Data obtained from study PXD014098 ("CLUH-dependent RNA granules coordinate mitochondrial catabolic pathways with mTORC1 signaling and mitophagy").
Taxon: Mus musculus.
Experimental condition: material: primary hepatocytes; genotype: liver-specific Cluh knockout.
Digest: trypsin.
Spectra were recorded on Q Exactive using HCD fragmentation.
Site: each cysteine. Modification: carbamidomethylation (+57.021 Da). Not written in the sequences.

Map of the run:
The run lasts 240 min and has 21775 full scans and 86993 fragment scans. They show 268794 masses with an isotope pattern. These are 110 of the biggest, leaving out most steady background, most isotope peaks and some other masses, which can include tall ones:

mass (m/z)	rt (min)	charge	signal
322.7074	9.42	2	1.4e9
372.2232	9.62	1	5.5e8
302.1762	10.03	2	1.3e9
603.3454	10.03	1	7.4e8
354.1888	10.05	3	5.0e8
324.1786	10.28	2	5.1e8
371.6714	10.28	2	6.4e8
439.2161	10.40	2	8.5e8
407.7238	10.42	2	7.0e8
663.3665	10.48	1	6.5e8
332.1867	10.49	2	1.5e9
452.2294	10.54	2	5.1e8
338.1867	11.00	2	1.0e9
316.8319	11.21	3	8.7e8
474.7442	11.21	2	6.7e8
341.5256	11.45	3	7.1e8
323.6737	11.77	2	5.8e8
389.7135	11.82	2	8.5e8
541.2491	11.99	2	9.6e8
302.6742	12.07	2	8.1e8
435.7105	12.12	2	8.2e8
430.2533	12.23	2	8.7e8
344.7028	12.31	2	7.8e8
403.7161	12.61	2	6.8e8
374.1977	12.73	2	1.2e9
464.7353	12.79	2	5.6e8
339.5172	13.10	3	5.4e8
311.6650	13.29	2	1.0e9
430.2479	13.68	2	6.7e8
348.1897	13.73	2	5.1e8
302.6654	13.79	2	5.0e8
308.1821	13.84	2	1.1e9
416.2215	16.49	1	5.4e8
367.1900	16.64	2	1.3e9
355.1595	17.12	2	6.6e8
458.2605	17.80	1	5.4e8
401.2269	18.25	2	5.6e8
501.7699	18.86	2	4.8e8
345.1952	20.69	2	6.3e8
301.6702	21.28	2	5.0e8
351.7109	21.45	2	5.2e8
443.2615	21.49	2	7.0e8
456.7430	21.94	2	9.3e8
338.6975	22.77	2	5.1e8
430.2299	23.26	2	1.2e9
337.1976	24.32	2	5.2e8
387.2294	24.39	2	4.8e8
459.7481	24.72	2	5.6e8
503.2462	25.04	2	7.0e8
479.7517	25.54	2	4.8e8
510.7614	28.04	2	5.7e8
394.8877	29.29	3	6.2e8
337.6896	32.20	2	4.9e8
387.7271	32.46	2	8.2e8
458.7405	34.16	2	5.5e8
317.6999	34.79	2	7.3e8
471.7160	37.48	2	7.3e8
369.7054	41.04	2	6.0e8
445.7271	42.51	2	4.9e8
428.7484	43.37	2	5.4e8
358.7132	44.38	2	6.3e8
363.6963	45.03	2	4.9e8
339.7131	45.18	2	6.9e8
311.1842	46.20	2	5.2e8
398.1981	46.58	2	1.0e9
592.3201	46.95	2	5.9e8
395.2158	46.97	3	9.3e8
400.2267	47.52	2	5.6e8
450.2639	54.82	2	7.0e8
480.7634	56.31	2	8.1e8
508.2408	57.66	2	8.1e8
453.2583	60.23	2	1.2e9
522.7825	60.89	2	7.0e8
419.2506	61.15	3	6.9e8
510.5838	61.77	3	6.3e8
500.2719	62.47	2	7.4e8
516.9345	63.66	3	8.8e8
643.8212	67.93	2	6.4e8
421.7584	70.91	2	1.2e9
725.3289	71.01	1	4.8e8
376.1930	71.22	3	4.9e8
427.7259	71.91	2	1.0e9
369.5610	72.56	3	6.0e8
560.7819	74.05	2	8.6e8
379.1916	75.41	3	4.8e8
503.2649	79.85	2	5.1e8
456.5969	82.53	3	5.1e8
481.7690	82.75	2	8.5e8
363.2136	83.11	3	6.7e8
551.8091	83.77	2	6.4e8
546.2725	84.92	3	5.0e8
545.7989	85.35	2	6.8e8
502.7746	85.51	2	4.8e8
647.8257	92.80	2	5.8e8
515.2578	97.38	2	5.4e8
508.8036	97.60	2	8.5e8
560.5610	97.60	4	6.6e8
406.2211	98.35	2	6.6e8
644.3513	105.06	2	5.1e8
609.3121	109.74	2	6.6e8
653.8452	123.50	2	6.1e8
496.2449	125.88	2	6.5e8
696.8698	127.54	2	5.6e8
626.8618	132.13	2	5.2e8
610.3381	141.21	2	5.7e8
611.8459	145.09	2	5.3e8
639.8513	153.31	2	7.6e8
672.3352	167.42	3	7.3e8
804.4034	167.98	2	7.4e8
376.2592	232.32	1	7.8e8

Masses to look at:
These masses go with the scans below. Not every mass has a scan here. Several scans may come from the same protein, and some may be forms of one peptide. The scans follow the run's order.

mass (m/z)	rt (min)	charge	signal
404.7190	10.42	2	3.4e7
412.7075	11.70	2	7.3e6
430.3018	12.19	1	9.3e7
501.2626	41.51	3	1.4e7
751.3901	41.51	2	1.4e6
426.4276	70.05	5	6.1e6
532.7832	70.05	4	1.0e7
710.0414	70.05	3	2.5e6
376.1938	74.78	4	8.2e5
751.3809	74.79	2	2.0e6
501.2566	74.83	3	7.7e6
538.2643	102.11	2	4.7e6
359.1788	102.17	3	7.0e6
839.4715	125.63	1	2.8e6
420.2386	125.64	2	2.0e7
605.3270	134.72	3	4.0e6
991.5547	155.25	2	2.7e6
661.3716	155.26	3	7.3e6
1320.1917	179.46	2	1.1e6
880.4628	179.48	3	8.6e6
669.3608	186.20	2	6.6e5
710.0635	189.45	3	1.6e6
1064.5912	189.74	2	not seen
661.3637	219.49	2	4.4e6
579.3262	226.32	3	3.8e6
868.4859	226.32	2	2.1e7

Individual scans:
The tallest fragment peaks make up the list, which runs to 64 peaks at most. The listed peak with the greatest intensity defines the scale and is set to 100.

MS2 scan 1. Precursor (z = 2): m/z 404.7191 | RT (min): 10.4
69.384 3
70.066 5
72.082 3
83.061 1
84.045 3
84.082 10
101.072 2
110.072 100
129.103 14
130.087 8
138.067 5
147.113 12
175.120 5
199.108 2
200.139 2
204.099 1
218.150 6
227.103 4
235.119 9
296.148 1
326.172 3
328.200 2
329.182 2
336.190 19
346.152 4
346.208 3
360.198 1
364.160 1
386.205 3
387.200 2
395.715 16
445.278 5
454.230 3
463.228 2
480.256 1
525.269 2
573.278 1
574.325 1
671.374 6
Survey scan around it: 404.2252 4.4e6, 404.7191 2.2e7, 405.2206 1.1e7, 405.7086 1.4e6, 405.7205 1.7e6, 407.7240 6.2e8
Leading candidate: HPEVQAK (0.99)
Source protein: Cytochrome P450 2C44 (Cyp2c23, E9Q5K4)
Peak labels: P immonium at 70.066 | V immonium at 72.082 | E-18 immonium at 84.045 | K-17 immonium at 84.082 | Q immonium at 101.072 | H immonium at 110.072 | y1-18 at 129.103 | y1-17 at 130.087 | y1 at 147.113 | internal PE-28 at 199.108 | y2-18 at 200.139 | y2 at 218.150 | internal PE at 227.103 | b2 at 235.119 | b5^2 at 296.148 | internal PEV at 326.172 | y3-18 at 328.200 | y3-17 at 329.182 | y6^2 at 336.190 | b3-18 at 346.152 | y3 at 346.208 | b3 at 364.160 | precursor-18^2 at 395.715 | y4 at 445.278 | internal PEVQ at 454.230 | b4 at 463.228 | internal PEVQA at 525.269 | b5-18 at 573.278 | y5 at 574.325 | y6 at 671.374

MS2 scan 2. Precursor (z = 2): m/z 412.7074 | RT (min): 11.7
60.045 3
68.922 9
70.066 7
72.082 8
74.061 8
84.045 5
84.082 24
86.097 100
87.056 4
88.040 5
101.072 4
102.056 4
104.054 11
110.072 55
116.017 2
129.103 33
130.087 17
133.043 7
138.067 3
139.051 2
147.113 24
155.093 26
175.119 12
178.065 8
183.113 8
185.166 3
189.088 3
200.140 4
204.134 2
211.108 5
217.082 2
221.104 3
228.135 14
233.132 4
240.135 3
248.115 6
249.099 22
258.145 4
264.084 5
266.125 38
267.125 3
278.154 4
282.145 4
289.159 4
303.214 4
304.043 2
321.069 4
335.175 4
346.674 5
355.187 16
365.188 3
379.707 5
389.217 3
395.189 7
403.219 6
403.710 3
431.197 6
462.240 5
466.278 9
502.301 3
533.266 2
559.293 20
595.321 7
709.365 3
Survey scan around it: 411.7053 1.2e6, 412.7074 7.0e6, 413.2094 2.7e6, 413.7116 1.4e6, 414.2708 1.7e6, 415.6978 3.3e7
Leading candidate: HQPPSMK (0.99)
Source protein: Cytochrome P450 2C44 (Cyp2c23, E9Q5K4)
Peak labels: S immonium at 60.045 | P immonium at 70.066 | Q-17 immonium at 84.045 | K-17 immonium at 84.082 | Q immonium at 101.072 | M immonium at 104.054 | H immonium at 110.072 | y1-18 at 129.103 | y1-17 at 130.087 | y1 at 147.113 | b2-18 at 248.115 | b2-17 at 249.099 | b2 at 266.125 | y2 at 278.154 | internal PPS at 282.145 | y6-18^2 at 335.175 | y3 at 365.188 | y4 at 462.240 | y5 at 559.293

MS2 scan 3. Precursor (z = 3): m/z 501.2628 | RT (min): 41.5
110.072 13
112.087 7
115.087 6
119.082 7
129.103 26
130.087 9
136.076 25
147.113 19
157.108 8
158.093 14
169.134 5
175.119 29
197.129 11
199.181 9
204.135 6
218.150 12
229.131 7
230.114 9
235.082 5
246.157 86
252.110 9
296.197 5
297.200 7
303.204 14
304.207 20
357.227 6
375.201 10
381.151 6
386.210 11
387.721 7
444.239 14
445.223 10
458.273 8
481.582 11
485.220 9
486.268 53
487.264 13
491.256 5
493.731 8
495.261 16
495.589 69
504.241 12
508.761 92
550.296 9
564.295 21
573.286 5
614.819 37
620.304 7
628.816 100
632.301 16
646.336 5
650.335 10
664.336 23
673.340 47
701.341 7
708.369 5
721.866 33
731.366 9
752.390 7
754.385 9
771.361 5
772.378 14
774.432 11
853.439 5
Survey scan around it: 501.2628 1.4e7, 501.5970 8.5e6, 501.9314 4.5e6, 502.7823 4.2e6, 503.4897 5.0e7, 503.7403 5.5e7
Leading candidate: RSLEERVQEEAR (0.99)
Source protein: Cytochrome P450 2C44 (Cyp2c23, E9Q5K4)
Peak labels: R-17 immonium at 112.087 | y1-18 at 157.108 | y1-17 at 158.093 | y1 at 175.119 | y2-17 at 229.131 | y2 at 246.157 | b3 at 357.227 | y3 at 375.201 | b6^2 at 386.210 | y7^2 at 444.239 | a4 at 458.273 | b4 at 486.268 | b8-17^2 at 491.256 | precursor-18^3 at 495.261 | precursor-17^3 at 495.589 | y4 at 504.241 | y8^2 at 508.761 | b9^2 at 564.295 | y9^2 at 573.286 | b10-17^2 at 620.304 | b10^2 at 628.816 | y5 at 632.301 | b11^2 at 664.336 | y11^2 at 673.340 | y6 at 731.366 | b6-17 at 754.385

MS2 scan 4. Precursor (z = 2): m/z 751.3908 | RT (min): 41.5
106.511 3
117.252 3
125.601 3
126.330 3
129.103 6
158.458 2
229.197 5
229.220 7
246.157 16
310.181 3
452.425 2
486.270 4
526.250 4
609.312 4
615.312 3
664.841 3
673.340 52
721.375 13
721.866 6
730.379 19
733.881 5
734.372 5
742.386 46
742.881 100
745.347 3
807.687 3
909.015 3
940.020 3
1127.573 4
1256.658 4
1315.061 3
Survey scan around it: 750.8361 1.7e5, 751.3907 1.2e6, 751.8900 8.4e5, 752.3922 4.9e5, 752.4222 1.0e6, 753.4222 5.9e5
Same neutral mass as scan 3, at another charge and at about the same time. The peaks in common include that scan's b4, y2 and y11^2.
Leading candidate: RSLEERVQEEAR (0.90)
Source protein: Cytochrome P450 2C44 (Cyp2c23, E9Q5K4)
Peak labels: y2 at 246.157 | b4 at 486.270 | b5 at 615.312 | y11^2 at 673.340 | precursor-18^2 at 742.386 | precursor-17^2 at 742.881

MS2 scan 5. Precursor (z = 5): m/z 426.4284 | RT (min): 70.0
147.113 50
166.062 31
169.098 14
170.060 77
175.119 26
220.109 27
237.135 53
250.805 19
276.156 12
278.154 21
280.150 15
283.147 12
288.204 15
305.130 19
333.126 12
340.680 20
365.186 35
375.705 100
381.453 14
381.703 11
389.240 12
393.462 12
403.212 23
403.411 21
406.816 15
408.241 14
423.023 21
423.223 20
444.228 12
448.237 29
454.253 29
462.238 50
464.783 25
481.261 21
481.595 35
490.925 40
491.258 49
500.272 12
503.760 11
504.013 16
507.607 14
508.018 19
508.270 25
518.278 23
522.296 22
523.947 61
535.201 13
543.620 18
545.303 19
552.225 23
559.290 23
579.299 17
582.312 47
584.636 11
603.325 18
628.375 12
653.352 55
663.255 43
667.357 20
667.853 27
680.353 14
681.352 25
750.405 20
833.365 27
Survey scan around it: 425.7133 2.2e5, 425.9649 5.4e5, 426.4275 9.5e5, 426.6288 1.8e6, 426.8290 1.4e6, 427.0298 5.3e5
Relative to scan 2, this peptide measures about 1303.71 Da heavier. Shared peaks include that scan's y1, y2, y3, y4 and y5.
Leading candidate: VHEELDRVIGRHQPPSMK (0.99)
Source protein: Cytochrome P450 2C44 (Cyp2c23, E9Q5K4)
Peak labels: y1 at 147.113 | b2 at 237.135 | y2 at 278.154 | y5^2 at 280.150 | y3 at 365.186 | precursor-17^5 at 423.023 | precursor-17^5 13C at 423.223 | y4-18 at 444.228 | y4 at 462.238 | b12^3 at 481.261 | b12^3 13C at 481.595 | y13^3 at 507.607 | b13^3 at 523.947 | y14^3 at 545.303 | y5 at 559.290

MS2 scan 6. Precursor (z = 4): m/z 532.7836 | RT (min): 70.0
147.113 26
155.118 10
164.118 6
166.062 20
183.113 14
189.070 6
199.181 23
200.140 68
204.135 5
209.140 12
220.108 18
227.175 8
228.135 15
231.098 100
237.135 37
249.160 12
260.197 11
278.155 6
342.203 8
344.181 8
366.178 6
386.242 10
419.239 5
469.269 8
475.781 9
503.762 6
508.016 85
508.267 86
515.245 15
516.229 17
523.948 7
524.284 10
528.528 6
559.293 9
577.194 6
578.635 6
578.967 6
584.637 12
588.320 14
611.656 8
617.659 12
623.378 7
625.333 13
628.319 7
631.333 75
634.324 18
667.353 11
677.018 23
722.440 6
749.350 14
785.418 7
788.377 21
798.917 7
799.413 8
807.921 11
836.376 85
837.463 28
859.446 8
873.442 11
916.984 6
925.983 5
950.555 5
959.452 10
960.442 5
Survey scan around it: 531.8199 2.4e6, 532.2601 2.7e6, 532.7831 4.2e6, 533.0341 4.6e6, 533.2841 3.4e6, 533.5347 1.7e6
Same neutral mass as scan 5, in a different charge state and at about the same time. Shared peaks include scan 5's b2, b13^3, y1, y2 and y5.
Leading candidate: VHEELDRVIGRHQPPSMK (0.90)
Source protein: Cytochrome P450 2C44 (Cyp2c23, E9Q5K4)
Peak labels: y1 at 147.113 | a2 at 209.140 | b2 at 237.135 | y2 at 278.155 | y6^2 at 344.181 | b3 at 366.178 | y12^3 at 469.269 | y17^4 at 508.016 | y17^4 13C at 508.267 | b13^3 at 523.948 | b13^3 13C at 524.284 | precursor-17^4 at 528.528 | y5 at 559.293 | y15^3 at 588.320 | b16^3 at 617.659 | y16^3 at 631.333 | y17^3 at 677.018 | b13^2 at 785.418 | b16-18^2 at 916.984 | b16^2 at 925.983

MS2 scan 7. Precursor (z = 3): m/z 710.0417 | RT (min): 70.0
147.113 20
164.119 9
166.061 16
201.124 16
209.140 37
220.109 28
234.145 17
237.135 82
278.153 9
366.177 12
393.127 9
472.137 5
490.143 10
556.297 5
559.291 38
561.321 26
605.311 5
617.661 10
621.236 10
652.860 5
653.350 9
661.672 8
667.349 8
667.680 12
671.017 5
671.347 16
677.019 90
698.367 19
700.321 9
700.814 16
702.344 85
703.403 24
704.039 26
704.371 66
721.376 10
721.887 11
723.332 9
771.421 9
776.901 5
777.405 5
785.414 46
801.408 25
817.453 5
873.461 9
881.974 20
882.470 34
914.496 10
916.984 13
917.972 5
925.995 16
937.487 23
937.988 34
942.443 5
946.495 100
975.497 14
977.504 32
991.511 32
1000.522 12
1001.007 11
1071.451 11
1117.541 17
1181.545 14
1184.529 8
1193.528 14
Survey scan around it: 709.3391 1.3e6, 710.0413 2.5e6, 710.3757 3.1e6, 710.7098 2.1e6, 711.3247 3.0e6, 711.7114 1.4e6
Same neutral mass as scan 6, in a different charge state and at about the same time. Recurring here: that scan's b2, b3, b13^2, b16^2, y1, y2, y5 and y17^3.
Leading candidate: VHEELDRVIGRHQPPSMK (0.99)
Source protein: Cytochrome P450 2C44 (Cyp2c23, E9Q5K4)
Peak labels: y1 at 147.113 | a2 at 209.140 | b2 at 237.135 | y2 at 278.153 | b3 at 366.177 | y5 at 559.291 | b11^2 at 652.860 | y17^3 at 677.019 | y12^2 at 703.403 | precursor-18^3 at 704.039 | precursor-17^3 at 704.371 | b6 at 723.332 | b13-17^2 at 776.901 | b13-17^2 13C at 777.405 | b13^2 at 785.414 | y14^2 at 817.453 | b15-18^2 at 873.461 | y15^2 at 881.974 | b15^2 at 882.470 | b16-18^2 at 916.984 | b16^2 at 925.995 | y16-18^2 at 937.487 | y16-17^2 at 937.988 | y16^2 at 946.495 | b17^2 at 991.511

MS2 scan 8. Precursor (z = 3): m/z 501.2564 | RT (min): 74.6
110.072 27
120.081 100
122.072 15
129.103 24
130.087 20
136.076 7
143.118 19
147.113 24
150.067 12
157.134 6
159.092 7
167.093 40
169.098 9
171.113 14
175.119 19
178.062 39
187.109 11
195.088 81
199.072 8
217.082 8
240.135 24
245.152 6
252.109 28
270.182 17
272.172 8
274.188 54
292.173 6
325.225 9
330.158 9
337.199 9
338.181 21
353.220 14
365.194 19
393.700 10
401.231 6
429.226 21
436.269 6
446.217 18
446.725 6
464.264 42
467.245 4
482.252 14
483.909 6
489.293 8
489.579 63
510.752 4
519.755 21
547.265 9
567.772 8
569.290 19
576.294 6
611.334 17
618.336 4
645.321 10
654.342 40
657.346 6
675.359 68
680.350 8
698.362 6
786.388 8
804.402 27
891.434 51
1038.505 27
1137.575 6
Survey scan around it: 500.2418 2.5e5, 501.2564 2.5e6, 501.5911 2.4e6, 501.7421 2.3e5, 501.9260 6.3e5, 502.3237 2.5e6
Leading candidate: GHGIVFSEGERWK (0.99)
Source protein: Cytochrome P450 2C44 (Cyp2c23, E9Q5K4)
Peak labels: H immonium at 110.072 | F immonium at 120.081 | y1-18 at 129.103 | y1-17 at 130.087 | internal GI-28 at 143.118 | y1 at 147.113 | W immonium at 159.092 | a2 at 167.093 | internal GI at 171.113 | b2 at 195.088 | internal SE-18 at 199.072 | internal SE at 217.082 | y3^2 at 245.152 | b3 at 252.109 | internal GIV at 270.182 | a4 at 337.199 | y5^2 at 338.181 | b4 at 365.194 | y6-18^2 at 393.700 | a5 at 436.269 | y7^2 at 446.217 | b5 at 464.264 | y12^3 at 482.252 | y3 at 489.293 | y8-18^2 at 510.752 | y8^2 at 519.755 | y9^2 at 569.290 | b6 at 611.334 | y4 at 618.336 | y11^2 at 654.342 | y5-18 at 657.346 | y5 at 675.359 | b7-18 at 680.350 | b7 at 698.362 | y6-18 at 786.388 | y6 at 804.402 | y7 at 891.434 | y8 at 1038.505 | y9 at 1137.575

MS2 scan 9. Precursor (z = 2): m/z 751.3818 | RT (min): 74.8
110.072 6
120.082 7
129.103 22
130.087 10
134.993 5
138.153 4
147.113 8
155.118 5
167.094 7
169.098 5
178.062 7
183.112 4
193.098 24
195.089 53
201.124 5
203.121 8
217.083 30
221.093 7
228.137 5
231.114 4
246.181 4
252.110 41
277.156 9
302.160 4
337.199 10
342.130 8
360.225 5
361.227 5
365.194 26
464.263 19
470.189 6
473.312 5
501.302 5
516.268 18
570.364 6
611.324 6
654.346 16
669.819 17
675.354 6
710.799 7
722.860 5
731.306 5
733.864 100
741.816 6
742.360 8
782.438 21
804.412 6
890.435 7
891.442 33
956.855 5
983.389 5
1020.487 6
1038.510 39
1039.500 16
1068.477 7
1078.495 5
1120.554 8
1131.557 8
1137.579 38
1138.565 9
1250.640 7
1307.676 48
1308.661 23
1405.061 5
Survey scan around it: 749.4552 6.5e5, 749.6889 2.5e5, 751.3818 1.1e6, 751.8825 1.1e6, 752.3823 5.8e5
Same neutral mass as scan 8, in a different charge state and at about the same time. The peaks in common include that scan's b6, y1, y5, y6, y7, y8, y9 and y11^2.
Leading candidate: GHGIVFSEGERWK (0.99)
Source protein: Cytochrome P450 2C44 (Cyp2c23, E9Q5K4)
Peak labels: H immonium at 110.072 | F immonium at 120.082 | y1-18 at 129.103 | y1-17 at 130.087 | y1 at 147.113 | a2 at 167.094 | b2 at 195.089 | internal SE at 217.083 | b3 at 252.110 | a4 at 337.199 | b4 at 365.194 | b5 at 464.263 | b6 at 611.324 | y11^2 at 654.346 | b12-17^2 at 669.819 | y5 at 675.354 | y12^2 at 722.860 | y6 at 804.412 | y7 at 891.442 | y8-18 at 1020.487 | y8 at 1038.510 | y9-17 at 1120.554 | y9 at 1137.579 | y10 at 1250.640 | y11 at 1307.676

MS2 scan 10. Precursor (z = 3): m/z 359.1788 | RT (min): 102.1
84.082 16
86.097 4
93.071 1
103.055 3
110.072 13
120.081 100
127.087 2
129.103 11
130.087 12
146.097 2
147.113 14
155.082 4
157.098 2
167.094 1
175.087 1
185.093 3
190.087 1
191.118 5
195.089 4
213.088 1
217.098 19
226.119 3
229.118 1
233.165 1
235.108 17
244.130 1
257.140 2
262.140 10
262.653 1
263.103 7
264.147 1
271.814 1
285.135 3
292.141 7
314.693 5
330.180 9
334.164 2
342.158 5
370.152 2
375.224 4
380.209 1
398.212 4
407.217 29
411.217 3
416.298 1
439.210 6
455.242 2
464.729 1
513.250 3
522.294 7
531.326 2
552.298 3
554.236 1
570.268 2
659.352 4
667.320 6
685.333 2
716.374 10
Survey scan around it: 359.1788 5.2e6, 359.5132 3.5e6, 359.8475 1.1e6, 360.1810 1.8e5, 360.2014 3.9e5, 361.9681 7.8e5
Leading candidate: FDPGHFLDK (0.99)
Source protein: Cytochrome P450 2C44 (Cyp2c23, E9Q5K4)
Peak labels: K-17 immonium at 84.082 | L/I immonium at 86.097 | H immonium at 110.072 | F immonium at 120.081 | internal PG-28 at 127.087 | y1-18 at 129.103 | y1-17 at 130.087 | y1 at 147.113 | internal PG at 155.082 | internal GH-28 at 167.094 | internal DP-28 at 185.093 | internal GH at 195.089 | internal DP at 213.088 | internal LD at 229.118 | a2 at 235.108 | y2-18 at 244.130 | internal HF-28 at 257.140 | y2 at 262.140 | b2 at 263.103 | y7^3 at 271.814 | internal HF at 285.135 | internal PGH at 292.141 | y5^2 at 330.180 | internal GHF at 342.158 | y3 at 375.224 | y7-18^2 at 398.212 | y7^2 at 407.217 | internal PGHF at 439.210 | internal GHFL at 455.242 | y8^2 at 464.729 | internal HFLD at 513.250 | y4 at 522.294 | internal PGHFL at 552.298 | b5 at 554.236 | y5 at 659.352 | internal PGHFLD at 667.320 | y6 at 716.374

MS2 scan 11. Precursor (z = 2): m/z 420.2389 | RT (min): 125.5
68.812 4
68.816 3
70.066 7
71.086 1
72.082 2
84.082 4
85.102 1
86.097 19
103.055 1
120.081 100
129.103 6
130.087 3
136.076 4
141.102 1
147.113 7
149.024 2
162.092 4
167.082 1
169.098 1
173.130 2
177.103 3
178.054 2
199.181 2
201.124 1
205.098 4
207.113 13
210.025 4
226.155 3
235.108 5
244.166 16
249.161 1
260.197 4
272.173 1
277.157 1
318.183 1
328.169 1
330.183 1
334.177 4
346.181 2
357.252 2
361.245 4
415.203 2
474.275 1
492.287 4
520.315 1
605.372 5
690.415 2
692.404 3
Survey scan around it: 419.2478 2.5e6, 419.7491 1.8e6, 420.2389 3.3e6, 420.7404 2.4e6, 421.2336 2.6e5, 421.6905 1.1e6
Leading candidate: FSLMTLK (0.99)
Source protein: Cytochrome P450 2C44 (Cyp2c23, E9Q5K4)
Peak labels: K-17 immonium at 84.082 | L/I immonium at 86.097 | F immonium at 120.081 | y1-18 at 129.103 | y1-17 at 130.087 | y1 at 147.113 | internal SL-28 at 173.130 | internal SL at 201.124 | a2 at 207.113 | b2 at 235.108 | y2 at 260.197 | internal LMT-18 at 328.169 | b3-18 at 330.183 | internal LMT at 346.181 | y3 at 361.245 | y4-18 at 474.275 | y4 at 492.287 | y5 at 605.372 | y6 at 692.404
Likely also present: FGLYLPK/2 at m/z 419.25, with b2 at 205.098 | y2 at 244.166 | b3 at 318.183 | y3 at 357.252 | y4 at 520.315 | y6 at 690.415

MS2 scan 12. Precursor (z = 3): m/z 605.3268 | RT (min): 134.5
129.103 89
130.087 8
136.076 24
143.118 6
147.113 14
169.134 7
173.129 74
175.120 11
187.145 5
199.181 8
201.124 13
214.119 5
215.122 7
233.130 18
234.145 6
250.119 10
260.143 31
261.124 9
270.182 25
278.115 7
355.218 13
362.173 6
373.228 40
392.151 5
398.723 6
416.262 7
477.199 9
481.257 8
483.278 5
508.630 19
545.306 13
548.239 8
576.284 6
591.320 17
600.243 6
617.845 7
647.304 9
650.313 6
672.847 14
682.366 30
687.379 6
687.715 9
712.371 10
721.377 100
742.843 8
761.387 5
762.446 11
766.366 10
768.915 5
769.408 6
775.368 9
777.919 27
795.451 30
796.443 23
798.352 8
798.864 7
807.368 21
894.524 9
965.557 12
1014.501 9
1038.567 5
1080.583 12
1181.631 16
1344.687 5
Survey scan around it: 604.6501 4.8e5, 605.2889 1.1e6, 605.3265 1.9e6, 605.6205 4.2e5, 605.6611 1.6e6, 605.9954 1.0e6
Leading candidate: MKLPYTDAVLHEIQR (0.99)
Source protein: Cytochrome P450 2C44 (Cyp2c23, E9Q5K4)
Peak labels: Y immonium at 136.076 | y1 at 175.120 | internal PY-28 at 233.130 | b2 at 260.143 | internal PY at 261.124 | b3-18 at 355.218 | internal PYT at 362.173 | b3 at 373.228 | y3 at 416.262 | internal PYTD at 477.199 | y12^3 at 481.257 | y8^2 at 483.278 | y4 at 545.306 | internal PYTDA at 548.239 | y10^2 at 591.320 | internal PYTDAV at 647.304 | y11^2 at 672.847 | y5 at 682.366 | y12-18^2 at 712.371 | y12^2 at 721.377 | y13-18^2 at 768.915 | y13-17^2 at 769.408 | y13^2 at 777.919 | y6 at 795.451 | y7 at 894.524 | y8 at 965.557 | y9 at 1080.583 | y10 at 1181.631 | y11 at 1344.687

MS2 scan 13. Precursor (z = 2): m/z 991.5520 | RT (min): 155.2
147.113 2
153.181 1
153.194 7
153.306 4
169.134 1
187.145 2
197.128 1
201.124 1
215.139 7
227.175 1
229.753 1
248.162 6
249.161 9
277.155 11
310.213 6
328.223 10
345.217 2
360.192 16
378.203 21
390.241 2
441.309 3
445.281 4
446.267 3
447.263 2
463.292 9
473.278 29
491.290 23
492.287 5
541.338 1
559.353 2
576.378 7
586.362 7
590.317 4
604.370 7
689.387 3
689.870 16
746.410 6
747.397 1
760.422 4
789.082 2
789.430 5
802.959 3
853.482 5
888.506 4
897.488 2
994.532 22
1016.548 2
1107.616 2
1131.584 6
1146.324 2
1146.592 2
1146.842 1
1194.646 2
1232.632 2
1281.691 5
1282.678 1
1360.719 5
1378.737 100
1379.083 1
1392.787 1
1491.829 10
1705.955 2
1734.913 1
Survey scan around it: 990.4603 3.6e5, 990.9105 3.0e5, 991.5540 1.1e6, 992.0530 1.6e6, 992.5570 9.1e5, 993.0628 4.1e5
Leading candidate: YITLLPSSLPHAVVQDTK (0.99)
Source protein: Cytochrome P450 2C44 (Cyp2c23, E9Q5K4)
Peak labels: y1 at 147.113 | internal IT-28 at 187.145 | internal IT-18 at 197.128 | internal SL at 201.124 | internal IT at 215.139 | internal LL at 227.175 | y2 at 248.162 | a2 at 249.161 | b2 at 277.155 | internal ITL-18 at 310.213 | internal ITL at 328.223 | b3-18 at 360.192 | b3 at 378.203 | internal ITLL at 441.309 | a4 at 463.292 | b4-18 at 473.278 | b4 at 491.290 | a5 at 576.378 | b5-18 at 586.362 | y5 at 590.317 | b5 at 604.370 | y6 at 689.387 | y13^2 at 689.870 | y14^2 at 746.410 | y7 at 760.422 | y15^2 at 802.959 | y16^2 at 853.482 | y8 at 897.488 | y9 at 994.532 | y10 at 1107.616 | y11 at 1194.646 | y12 at 1281.691 | y13-18 at 1360.719 | y13 at 1378.737 | b13 at 1392.787 | y16 at 1705.955

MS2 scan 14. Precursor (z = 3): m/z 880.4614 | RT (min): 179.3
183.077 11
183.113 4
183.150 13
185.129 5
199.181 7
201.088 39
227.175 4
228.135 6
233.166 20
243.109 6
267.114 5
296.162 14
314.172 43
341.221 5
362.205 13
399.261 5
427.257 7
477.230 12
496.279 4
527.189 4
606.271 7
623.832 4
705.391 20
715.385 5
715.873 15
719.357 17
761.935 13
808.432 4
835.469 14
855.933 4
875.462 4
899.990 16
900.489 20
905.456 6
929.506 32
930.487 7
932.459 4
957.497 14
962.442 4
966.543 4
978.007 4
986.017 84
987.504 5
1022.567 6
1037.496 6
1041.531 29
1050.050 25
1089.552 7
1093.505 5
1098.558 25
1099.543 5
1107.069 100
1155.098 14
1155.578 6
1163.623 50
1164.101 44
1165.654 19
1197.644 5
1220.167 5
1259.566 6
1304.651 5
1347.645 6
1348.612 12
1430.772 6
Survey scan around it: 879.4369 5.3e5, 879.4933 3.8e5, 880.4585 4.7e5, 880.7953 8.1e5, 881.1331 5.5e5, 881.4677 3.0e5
Leading candidate: EALLNQGDEFLGRGPLPIIEDSQK (0.99)
Source protein: Cytochrome P450 2C44 (Cyp2c23, E9Q5K4)
Peak labels: b2-18 at 183.077 | internal AL at 185.129 | internal LL-28 at 199.181 | b2 at 201.088 | internal LL at 227.175 | internal LN at 228.135 | internal NQ at 243.109 | b3-18 at 296.162 | b3 at 314.172 | internal LLN at 341.221 | y3 at 362.205 | a4 at 399.261 | b4 at 427.257 | y4 at 477.230 | y5 at 606.271 | y13^2 at 705.391 | y6 at 719.357 | y14^2 at 761.935 | y15^2 at 835.469 | b16^2 at 855.933 | y16^2 at 899.990 | y16^2 13C at 900.489 | y8 at 929.506 | y17^2 at 957.497 | y18^2 at 986.017 | y19-17^2 at 1041.531 | y19^2 at 1050.050 | y20-17^2 at 1098.558 | y20^2 at 1107.069 | y21-17^2 at 1155.098 | y21^2 at 1163.623 | y22^2 at 1220.167

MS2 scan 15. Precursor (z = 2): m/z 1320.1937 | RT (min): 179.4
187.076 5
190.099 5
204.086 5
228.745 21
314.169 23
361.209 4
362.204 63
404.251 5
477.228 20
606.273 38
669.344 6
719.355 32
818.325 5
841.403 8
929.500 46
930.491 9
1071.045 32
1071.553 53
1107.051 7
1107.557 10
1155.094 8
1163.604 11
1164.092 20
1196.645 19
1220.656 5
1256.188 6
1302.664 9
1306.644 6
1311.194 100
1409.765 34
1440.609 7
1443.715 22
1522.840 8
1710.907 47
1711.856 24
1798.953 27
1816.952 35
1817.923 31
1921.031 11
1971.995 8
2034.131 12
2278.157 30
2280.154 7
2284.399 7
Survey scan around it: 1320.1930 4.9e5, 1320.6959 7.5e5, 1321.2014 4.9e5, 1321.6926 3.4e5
The same neutral mass as scan 14, at another charge and at about the same time. The peaks in common include that scan's b3, y3, y4, y5, y6, y8, y20^2 and y21^2.
Leading candidate: EALLNQGDEFLGRGPLPIIEDSQK (0.99)
Source protein: Cytochrome P450 2C44 (Cyp2c23, E9Q5K4)
Peak labels: b3 at 314.169 | y3 at 362.204 | y4 at 477.228 | y5 at 606.273 | b6 at 669.344 | y6 at 719.355 | b8 at 841.403 | y8 at 929.500 | y20^2 at 1107.051 | y20^2 13C at 1107.557 | y21-17^2 at 1155.094 | y21^2 at 1163.604 | y11 at 1196.645 | precursor-18^2 at 1311.194 | y13 at 1409.765 | b13 at 1443.715 | y14 at 1522.840 | b16 at 1710.907 | y16 at 1798.953 | b18 at 1921.031 | b19 at 2034.131 | b21 at 2278.157

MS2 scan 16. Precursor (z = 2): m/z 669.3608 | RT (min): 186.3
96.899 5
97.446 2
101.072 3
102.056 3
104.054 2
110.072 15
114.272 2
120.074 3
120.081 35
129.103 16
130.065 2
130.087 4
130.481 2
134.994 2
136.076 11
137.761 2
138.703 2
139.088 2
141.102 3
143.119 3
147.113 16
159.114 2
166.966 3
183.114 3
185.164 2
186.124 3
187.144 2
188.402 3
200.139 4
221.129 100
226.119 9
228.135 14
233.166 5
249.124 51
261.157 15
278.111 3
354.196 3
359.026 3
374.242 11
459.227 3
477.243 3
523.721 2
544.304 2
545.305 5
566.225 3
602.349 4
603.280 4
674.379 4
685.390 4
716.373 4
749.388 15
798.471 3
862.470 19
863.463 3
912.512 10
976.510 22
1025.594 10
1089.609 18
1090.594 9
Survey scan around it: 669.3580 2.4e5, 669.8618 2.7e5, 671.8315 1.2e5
Leading candidate: TFLNLM[Oxidation]DLLNK (0.99)
Source protein: Cytochrome P450 2C44 (Cyp2c23, E9Q5K4)
Peak labels: M immonium at 104.054 | F immonium at 120.081 | y1-18 at 129.103 | y1-17 at 130.087 | y1 at 147.113 | internal LN-28 at 200.139 | a2 at 221.129 | internal LN at 228.135 | b2 at 249.124 | y2 at 261.157 | y3 at 374.242 | b4-17 at 459.227 | y9^2 at 545.305 | y5 at 602.349 | y6-64 at 685.390 | y6 at 749.388 | y7-64 at 798.471 | y7 at 862.470 | y8-64 at 912.512 | y8 at 976.510 | y9 at 1089.609

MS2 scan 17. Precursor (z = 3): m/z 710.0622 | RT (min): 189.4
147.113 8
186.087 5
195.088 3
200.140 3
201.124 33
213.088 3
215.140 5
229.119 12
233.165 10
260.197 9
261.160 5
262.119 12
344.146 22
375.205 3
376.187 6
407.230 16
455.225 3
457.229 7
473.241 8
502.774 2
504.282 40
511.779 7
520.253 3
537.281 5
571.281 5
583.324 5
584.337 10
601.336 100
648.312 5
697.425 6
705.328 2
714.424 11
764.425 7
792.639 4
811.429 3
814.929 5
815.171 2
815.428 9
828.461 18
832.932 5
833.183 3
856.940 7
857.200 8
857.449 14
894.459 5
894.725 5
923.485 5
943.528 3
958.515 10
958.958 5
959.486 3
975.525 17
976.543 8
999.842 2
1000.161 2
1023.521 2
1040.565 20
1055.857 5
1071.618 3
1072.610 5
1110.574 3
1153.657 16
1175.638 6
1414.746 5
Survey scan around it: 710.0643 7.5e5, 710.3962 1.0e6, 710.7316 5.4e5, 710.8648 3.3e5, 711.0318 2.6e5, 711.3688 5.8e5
Leading candidate: DLDIKPVTTGLFNLPPPYK (0.99)
Source protein: Cytochrome P450 2C44 (Cyp2c23, E9Q5K4)
Peak labels: y1 at 147.113 | a2 at 201.124 | b2 at 229.119 | internal LF-28 at 233.165 | internal LF at 261.160 | internal FN at 262.119 | b3 at 344.146 | internal LFN at 375.205 | y3 at 407.230 | b4 at 457.229 | y4 at 504.282 | b10-18^2 at 511.779 | y5 at 601.336 | y6 at 714.424 | b14^2 at 764.425 | y7-17 at 811.429 | y7 at 828.461 | y8 at 975.525 | b10 at 1040.565 | b11 at 1153.657 | b13 at 1414.746

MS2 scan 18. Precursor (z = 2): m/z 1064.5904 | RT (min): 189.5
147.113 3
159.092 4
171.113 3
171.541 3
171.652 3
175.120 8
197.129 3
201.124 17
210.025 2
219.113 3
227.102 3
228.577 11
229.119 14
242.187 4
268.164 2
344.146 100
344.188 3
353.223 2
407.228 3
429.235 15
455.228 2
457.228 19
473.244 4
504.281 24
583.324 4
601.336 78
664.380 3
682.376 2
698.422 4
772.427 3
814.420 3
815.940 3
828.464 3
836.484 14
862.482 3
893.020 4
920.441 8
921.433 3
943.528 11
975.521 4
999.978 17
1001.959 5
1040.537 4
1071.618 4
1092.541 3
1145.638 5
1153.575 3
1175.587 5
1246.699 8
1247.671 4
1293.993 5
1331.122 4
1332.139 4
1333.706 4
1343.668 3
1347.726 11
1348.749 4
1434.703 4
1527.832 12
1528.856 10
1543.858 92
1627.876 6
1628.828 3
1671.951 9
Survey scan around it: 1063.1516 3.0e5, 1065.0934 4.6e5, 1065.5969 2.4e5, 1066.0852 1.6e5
Same neutral mass as scan 17, in a different charge state and at about the same time. The peaks in common include scan 17's b3, b4, y1, y3, y4, y5, y7 and y8.
Leading candidate: DLDIKPVTTGLFNLPPPYK (0.99)
Source protein: Cytochrome P450 2C44 (Cyp2c23, E9Q5K4)
Peak labels: y1 at 147.113 | internal GL at 171.113 | internal PV at 197.129 | a2 at 201.124 | b2 at 229.119 | internal IK at 242.187 | b3 at 344.146 | y3 at 407.228 | a4 at 429.235 | internal PPPY at 455.228 | b4 at 457.228 | y4 at 504.281 | y5 at 601.336 | b6 at 682.376 | y14^2 at 772.427 | y7 at 828.464 | y15^2 at 836.484 | y16^2 at 893.020 | y8 at 975.521 | y10 at 1145.638 | y11 at 1246.699 | y12 at 1347.726 | b14 at 1527.832 | y14 at 1543.858 | y15 at 1671.951

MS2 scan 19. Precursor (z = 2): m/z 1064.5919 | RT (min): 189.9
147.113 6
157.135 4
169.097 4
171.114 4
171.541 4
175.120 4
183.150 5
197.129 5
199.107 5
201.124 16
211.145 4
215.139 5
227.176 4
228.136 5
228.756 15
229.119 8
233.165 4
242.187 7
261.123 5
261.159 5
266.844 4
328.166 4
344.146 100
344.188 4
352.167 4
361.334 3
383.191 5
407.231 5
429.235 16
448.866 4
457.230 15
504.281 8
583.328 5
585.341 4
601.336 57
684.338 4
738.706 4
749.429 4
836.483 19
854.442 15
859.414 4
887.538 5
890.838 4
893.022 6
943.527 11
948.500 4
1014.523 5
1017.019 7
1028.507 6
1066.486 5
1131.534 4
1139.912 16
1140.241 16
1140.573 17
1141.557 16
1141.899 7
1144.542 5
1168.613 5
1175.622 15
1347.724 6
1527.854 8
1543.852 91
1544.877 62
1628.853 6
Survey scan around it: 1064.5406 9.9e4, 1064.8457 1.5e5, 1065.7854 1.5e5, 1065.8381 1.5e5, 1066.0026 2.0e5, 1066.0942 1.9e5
Same precursor as scan 18 and at about the same time. The peaks in common include scan 18's y1, y3, y4, y5, y12, y14, y15^2 and y16^2.
Leading candidate: DLDIKPVTTGLFNLPPPYK (0.99)
Source protein: Cytochrome P450 2C44 (Cyp2c23, E9Q5K4)
Peak labels: y1 at 147.113 | internal GL at 171.114 | internal LP-28 at 183.150 | internal PV at 197.129 | a2 at 201.124 | internal LP at 211.145 | internal NL at 228.136 | b2 at 229.119 | internal LF-28 at 233.165 | internal IK at 242.187 | internal PY at 261.123 | internal LF at 261.159 | b3 at 344.146 | y3 at 407.231 | a4 at 429.235 | b4 at 457.230 | y4 at 504.281 | y5 at 601.336 | y15^2 at 836.483 | y16^2 at 893.022 | y12 at 1347.724 | b14 at 1527.854 | y14 at 1543.852

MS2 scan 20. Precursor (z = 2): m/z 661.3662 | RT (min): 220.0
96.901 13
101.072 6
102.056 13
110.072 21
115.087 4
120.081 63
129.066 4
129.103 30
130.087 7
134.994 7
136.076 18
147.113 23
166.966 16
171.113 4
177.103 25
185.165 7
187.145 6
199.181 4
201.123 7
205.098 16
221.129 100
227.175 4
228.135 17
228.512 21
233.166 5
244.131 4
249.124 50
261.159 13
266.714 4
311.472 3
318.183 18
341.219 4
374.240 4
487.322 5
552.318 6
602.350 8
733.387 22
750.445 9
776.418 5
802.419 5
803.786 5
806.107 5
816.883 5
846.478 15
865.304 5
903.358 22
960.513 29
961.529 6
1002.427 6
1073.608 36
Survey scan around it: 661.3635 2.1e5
Relative to scan 16, this peptide measures about 15.99 Da lighter. Shared peaks include that scan's b2, y1, y2, y3 and y5. Shifted by that mass: that scan's y6 to 733.387, y7 to 846.478, y8 to 960.513, y9 to 1073.608.
Leading candidate: TFLNLMDLLNK (0.99)
Source protein: Cytochrome P450 2C44 (Cyp2c23, E9Q5K4)
Peak labels: F immonium at 120.081 | y1-18 at 129.103 | y1-17 at 130.087 | y1 at 147.113 | internal LL-28 at 199.181 | a2 at 221.129 | internal LL at 227.175 | internal LN at 228.135 | y2-17 at 244.131 | b2 at 249.124 | y2 at 261.159 | internal LNL at 341.219 | y3 at 374.240 | y4 at 487.322 | y5 at 602.350 | y6 at 733.387 | y7 at 846.478 | y8 at 960.513 | y9 at 1073.608

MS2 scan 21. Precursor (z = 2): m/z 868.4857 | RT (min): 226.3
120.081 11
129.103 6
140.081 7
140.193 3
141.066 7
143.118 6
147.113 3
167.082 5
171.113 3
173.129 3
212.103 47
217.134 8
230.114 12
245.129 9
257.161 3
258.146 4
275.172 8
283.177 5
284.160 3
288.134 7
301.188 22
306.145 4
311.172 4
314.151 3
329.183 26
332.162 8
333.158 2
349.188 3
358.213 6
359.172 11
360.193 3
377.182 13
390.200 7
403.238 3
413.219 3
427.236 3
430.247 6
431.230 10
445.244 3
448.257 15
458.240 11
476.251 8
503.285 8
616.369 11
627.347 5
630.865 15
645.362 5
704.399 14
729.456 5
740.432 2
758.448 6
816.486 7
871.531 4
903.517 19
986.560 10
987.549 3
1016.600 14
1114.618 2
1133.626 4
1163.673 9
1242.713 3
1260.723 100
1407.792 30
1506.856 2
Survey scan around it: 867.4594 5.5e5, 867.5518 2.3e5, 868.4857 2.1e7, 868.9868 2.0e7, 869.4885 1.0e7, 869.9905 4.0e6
Leading candidate: GTAVFPFLSSILLDQK (0.99)
Source protein: Cytochrome P450 2C44 (Cyp2c23, E9Q5K4)
Peak labels: F immonium at 120.081 | y1-18 at 129.103 | b2-18 at 141.066 | internal AV-28 at 143.118 | y1 at 147.113 | internal AV at 171.113 | b3-18 at 212.103 | internal FP-28 at 217.134 | b3 at 230.114 | internal FP at 245.129 | y2-18 at 257.161 | y2-17 at 258.146 | y2 at 275.172 | a4 at 301.188 | b4-18 at 311.172 | b4 at 329.183 | internal PFL at 358.213 | y3 at 390.200 | internal PFLS at 445.244 | a5 at 448.257 | b5-18 at 458.240 | b5 at 476.251 | y4 at 503.285 | y5 at 616.369 | y11^2 at 630.865 | internal PFLSSI at 645.362 | y12^2 at 704.399 | y6 at 729.456 | y7 at 816.486 | y8 at 903.517 | y9 at 1016.600 | y10 at 1163.673 | y11-18 at 1242.713 | y11 at 1260.723 | y12 at 1407.792 | y13 at 1506.856

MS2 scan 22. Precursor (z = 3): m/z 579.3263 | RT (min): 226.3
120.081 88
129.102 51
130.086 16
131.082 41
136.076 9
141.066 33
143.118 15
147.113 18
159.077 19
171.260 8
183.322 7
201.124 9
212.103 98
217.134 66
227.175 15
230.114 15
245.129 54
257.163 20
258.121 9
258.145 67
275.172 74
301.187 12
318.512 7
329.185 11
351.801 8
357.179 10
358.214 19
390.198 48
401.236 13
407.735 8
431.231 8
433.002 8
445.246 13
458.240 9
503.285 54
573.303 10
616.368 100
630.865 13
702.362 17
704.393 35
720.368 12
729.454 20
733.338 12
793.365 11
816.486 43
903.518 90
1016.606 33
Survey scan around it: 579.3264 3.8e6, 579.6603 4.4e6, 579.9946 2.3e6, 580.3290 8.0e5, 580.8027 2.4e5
The same neutral mass as scan 21, in a different charge state and at about the same time. The peaks in common include that scan's y4, y5, y6, y7, y8, y9, y11^2 and y12^2.
Leading candidate: GTAVFPFLSSILLDQK (0.99)
Source protein: Cytochrome P450 2C44 (Cyp2c23, E9Q5K4)
Peak labels: F immonium at 120.081 | y1-18 at 129.102 | y1-17 at 130.086 | a2 at 131.082 | b2-18 at 141.066 | y1 at 147.113 | b2 at 159.077 | internal LS at 201.124 | b3-18 at 212.103 | internal FP-28 at 217.134 | internal IL at 227.175 | b3 at 230.114 | internal FP at 245.129 | y2-18 at 257.163 | y2-17 at 258.145 | y2 at 275.172 | a4 at 301.187 | b4 at 329.185 | internal LDQ at 357.179 | internal PFL at 358.214 | y3 at 390.198 | internal PFLS at 445.246 | b5-18 at 458.240 | y4 at 503.285 | b6 at 573.303 | y5 at 616.368 | y11^2 at 630.865 | b7-18 at 702.362 | y12^2 at 704.393 | b7 at 720.368 | y6 at 729.454 | y7 at 816.486 | y8 at 903.518 | y9 at 1016.606

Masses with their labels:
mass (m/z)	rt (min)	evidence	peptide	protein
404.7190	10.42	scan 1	HPEVQAK	Cyp2c23
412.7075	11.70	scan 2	HQPPSMK	Cyp2c23
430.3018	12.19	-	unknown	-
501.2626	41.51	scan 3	RSLEERVQEEAR	Cyp2c23
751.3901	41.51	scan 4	RSLEERVQEEAR	Cyp2c23
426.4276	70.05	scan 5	VHEELDRVIGRHQPPSMK	Cyp2c23
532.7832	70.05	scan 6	VHEELDRVIGRHQPPSMK	Cyp2c23
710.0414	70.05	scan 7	VHEELDRVIGRHQPPSMK	Cyp2c23
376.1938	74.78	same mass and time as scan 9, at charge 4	GHGIVFSEGERWK	Cyp2c23
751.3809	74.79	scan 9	GHGIVFSEGERWK	Cyp2c23
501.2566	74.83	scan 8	GHGIVFSEGERWK	Cyp2c23
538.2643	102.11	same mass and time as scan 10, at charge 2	FDPGHFLDK	Cyp2c23
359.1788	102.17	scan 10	FDPGHFLDK	Cyp2c23
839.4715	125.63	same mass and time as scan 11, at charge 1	FSLMTLK	Cyp2c23
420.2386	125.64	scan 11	FSLMTLK	Cyp2c23
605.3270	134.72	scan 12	MKLPYTDAVLHEIQR	Cyp2c23
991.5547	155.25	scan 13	YITLLPSSLPHAVVQDTK	Cyp2c23
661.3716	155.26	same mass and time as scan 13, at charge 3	YITLLPSSLPHAVVQDTK	Cyp2c23
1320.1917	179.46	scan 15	EALLNQGDEFLGRGPLPIIEDSQK	Cyp2c23
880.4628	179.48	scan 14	EALLNQGDEFLGRGPLPIIEDSQK	Cyp2c23
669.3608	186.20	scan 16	TFLNLM[Oxidation]DLLNK	Cyp2c23
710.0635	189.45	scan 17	DLDIKPVTTGLFNLPPPYK	Cyp2c23
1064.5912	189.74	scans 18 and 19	DLDIKPVTTGLFNLPPPYK	Cyp2c23
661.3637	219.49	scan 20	TFLNLMDLLNK	Cyp2c23
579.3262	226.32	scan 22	GTAVFPFLSSILLDQK	Cyp2c23
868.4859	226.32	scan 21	GTAVFPFLSSILLDQK	Cyp2c23

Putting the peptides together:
- Scans 1, 2, 3, 4, 5, 6, 7, 8, 9, 10, 11, 12, 13, 14, 15, 16, 17, 18, 19, 20, 21 and 22: 13 peptides of Cytochrome P450 2C44 (Cyp2c23, E9Q5K4). These scans cover residues 89-125, 130-136, 143-154, 197-207, 320-344, 347-379, 388-403, 411-419 and 470-488 of its 494 residues.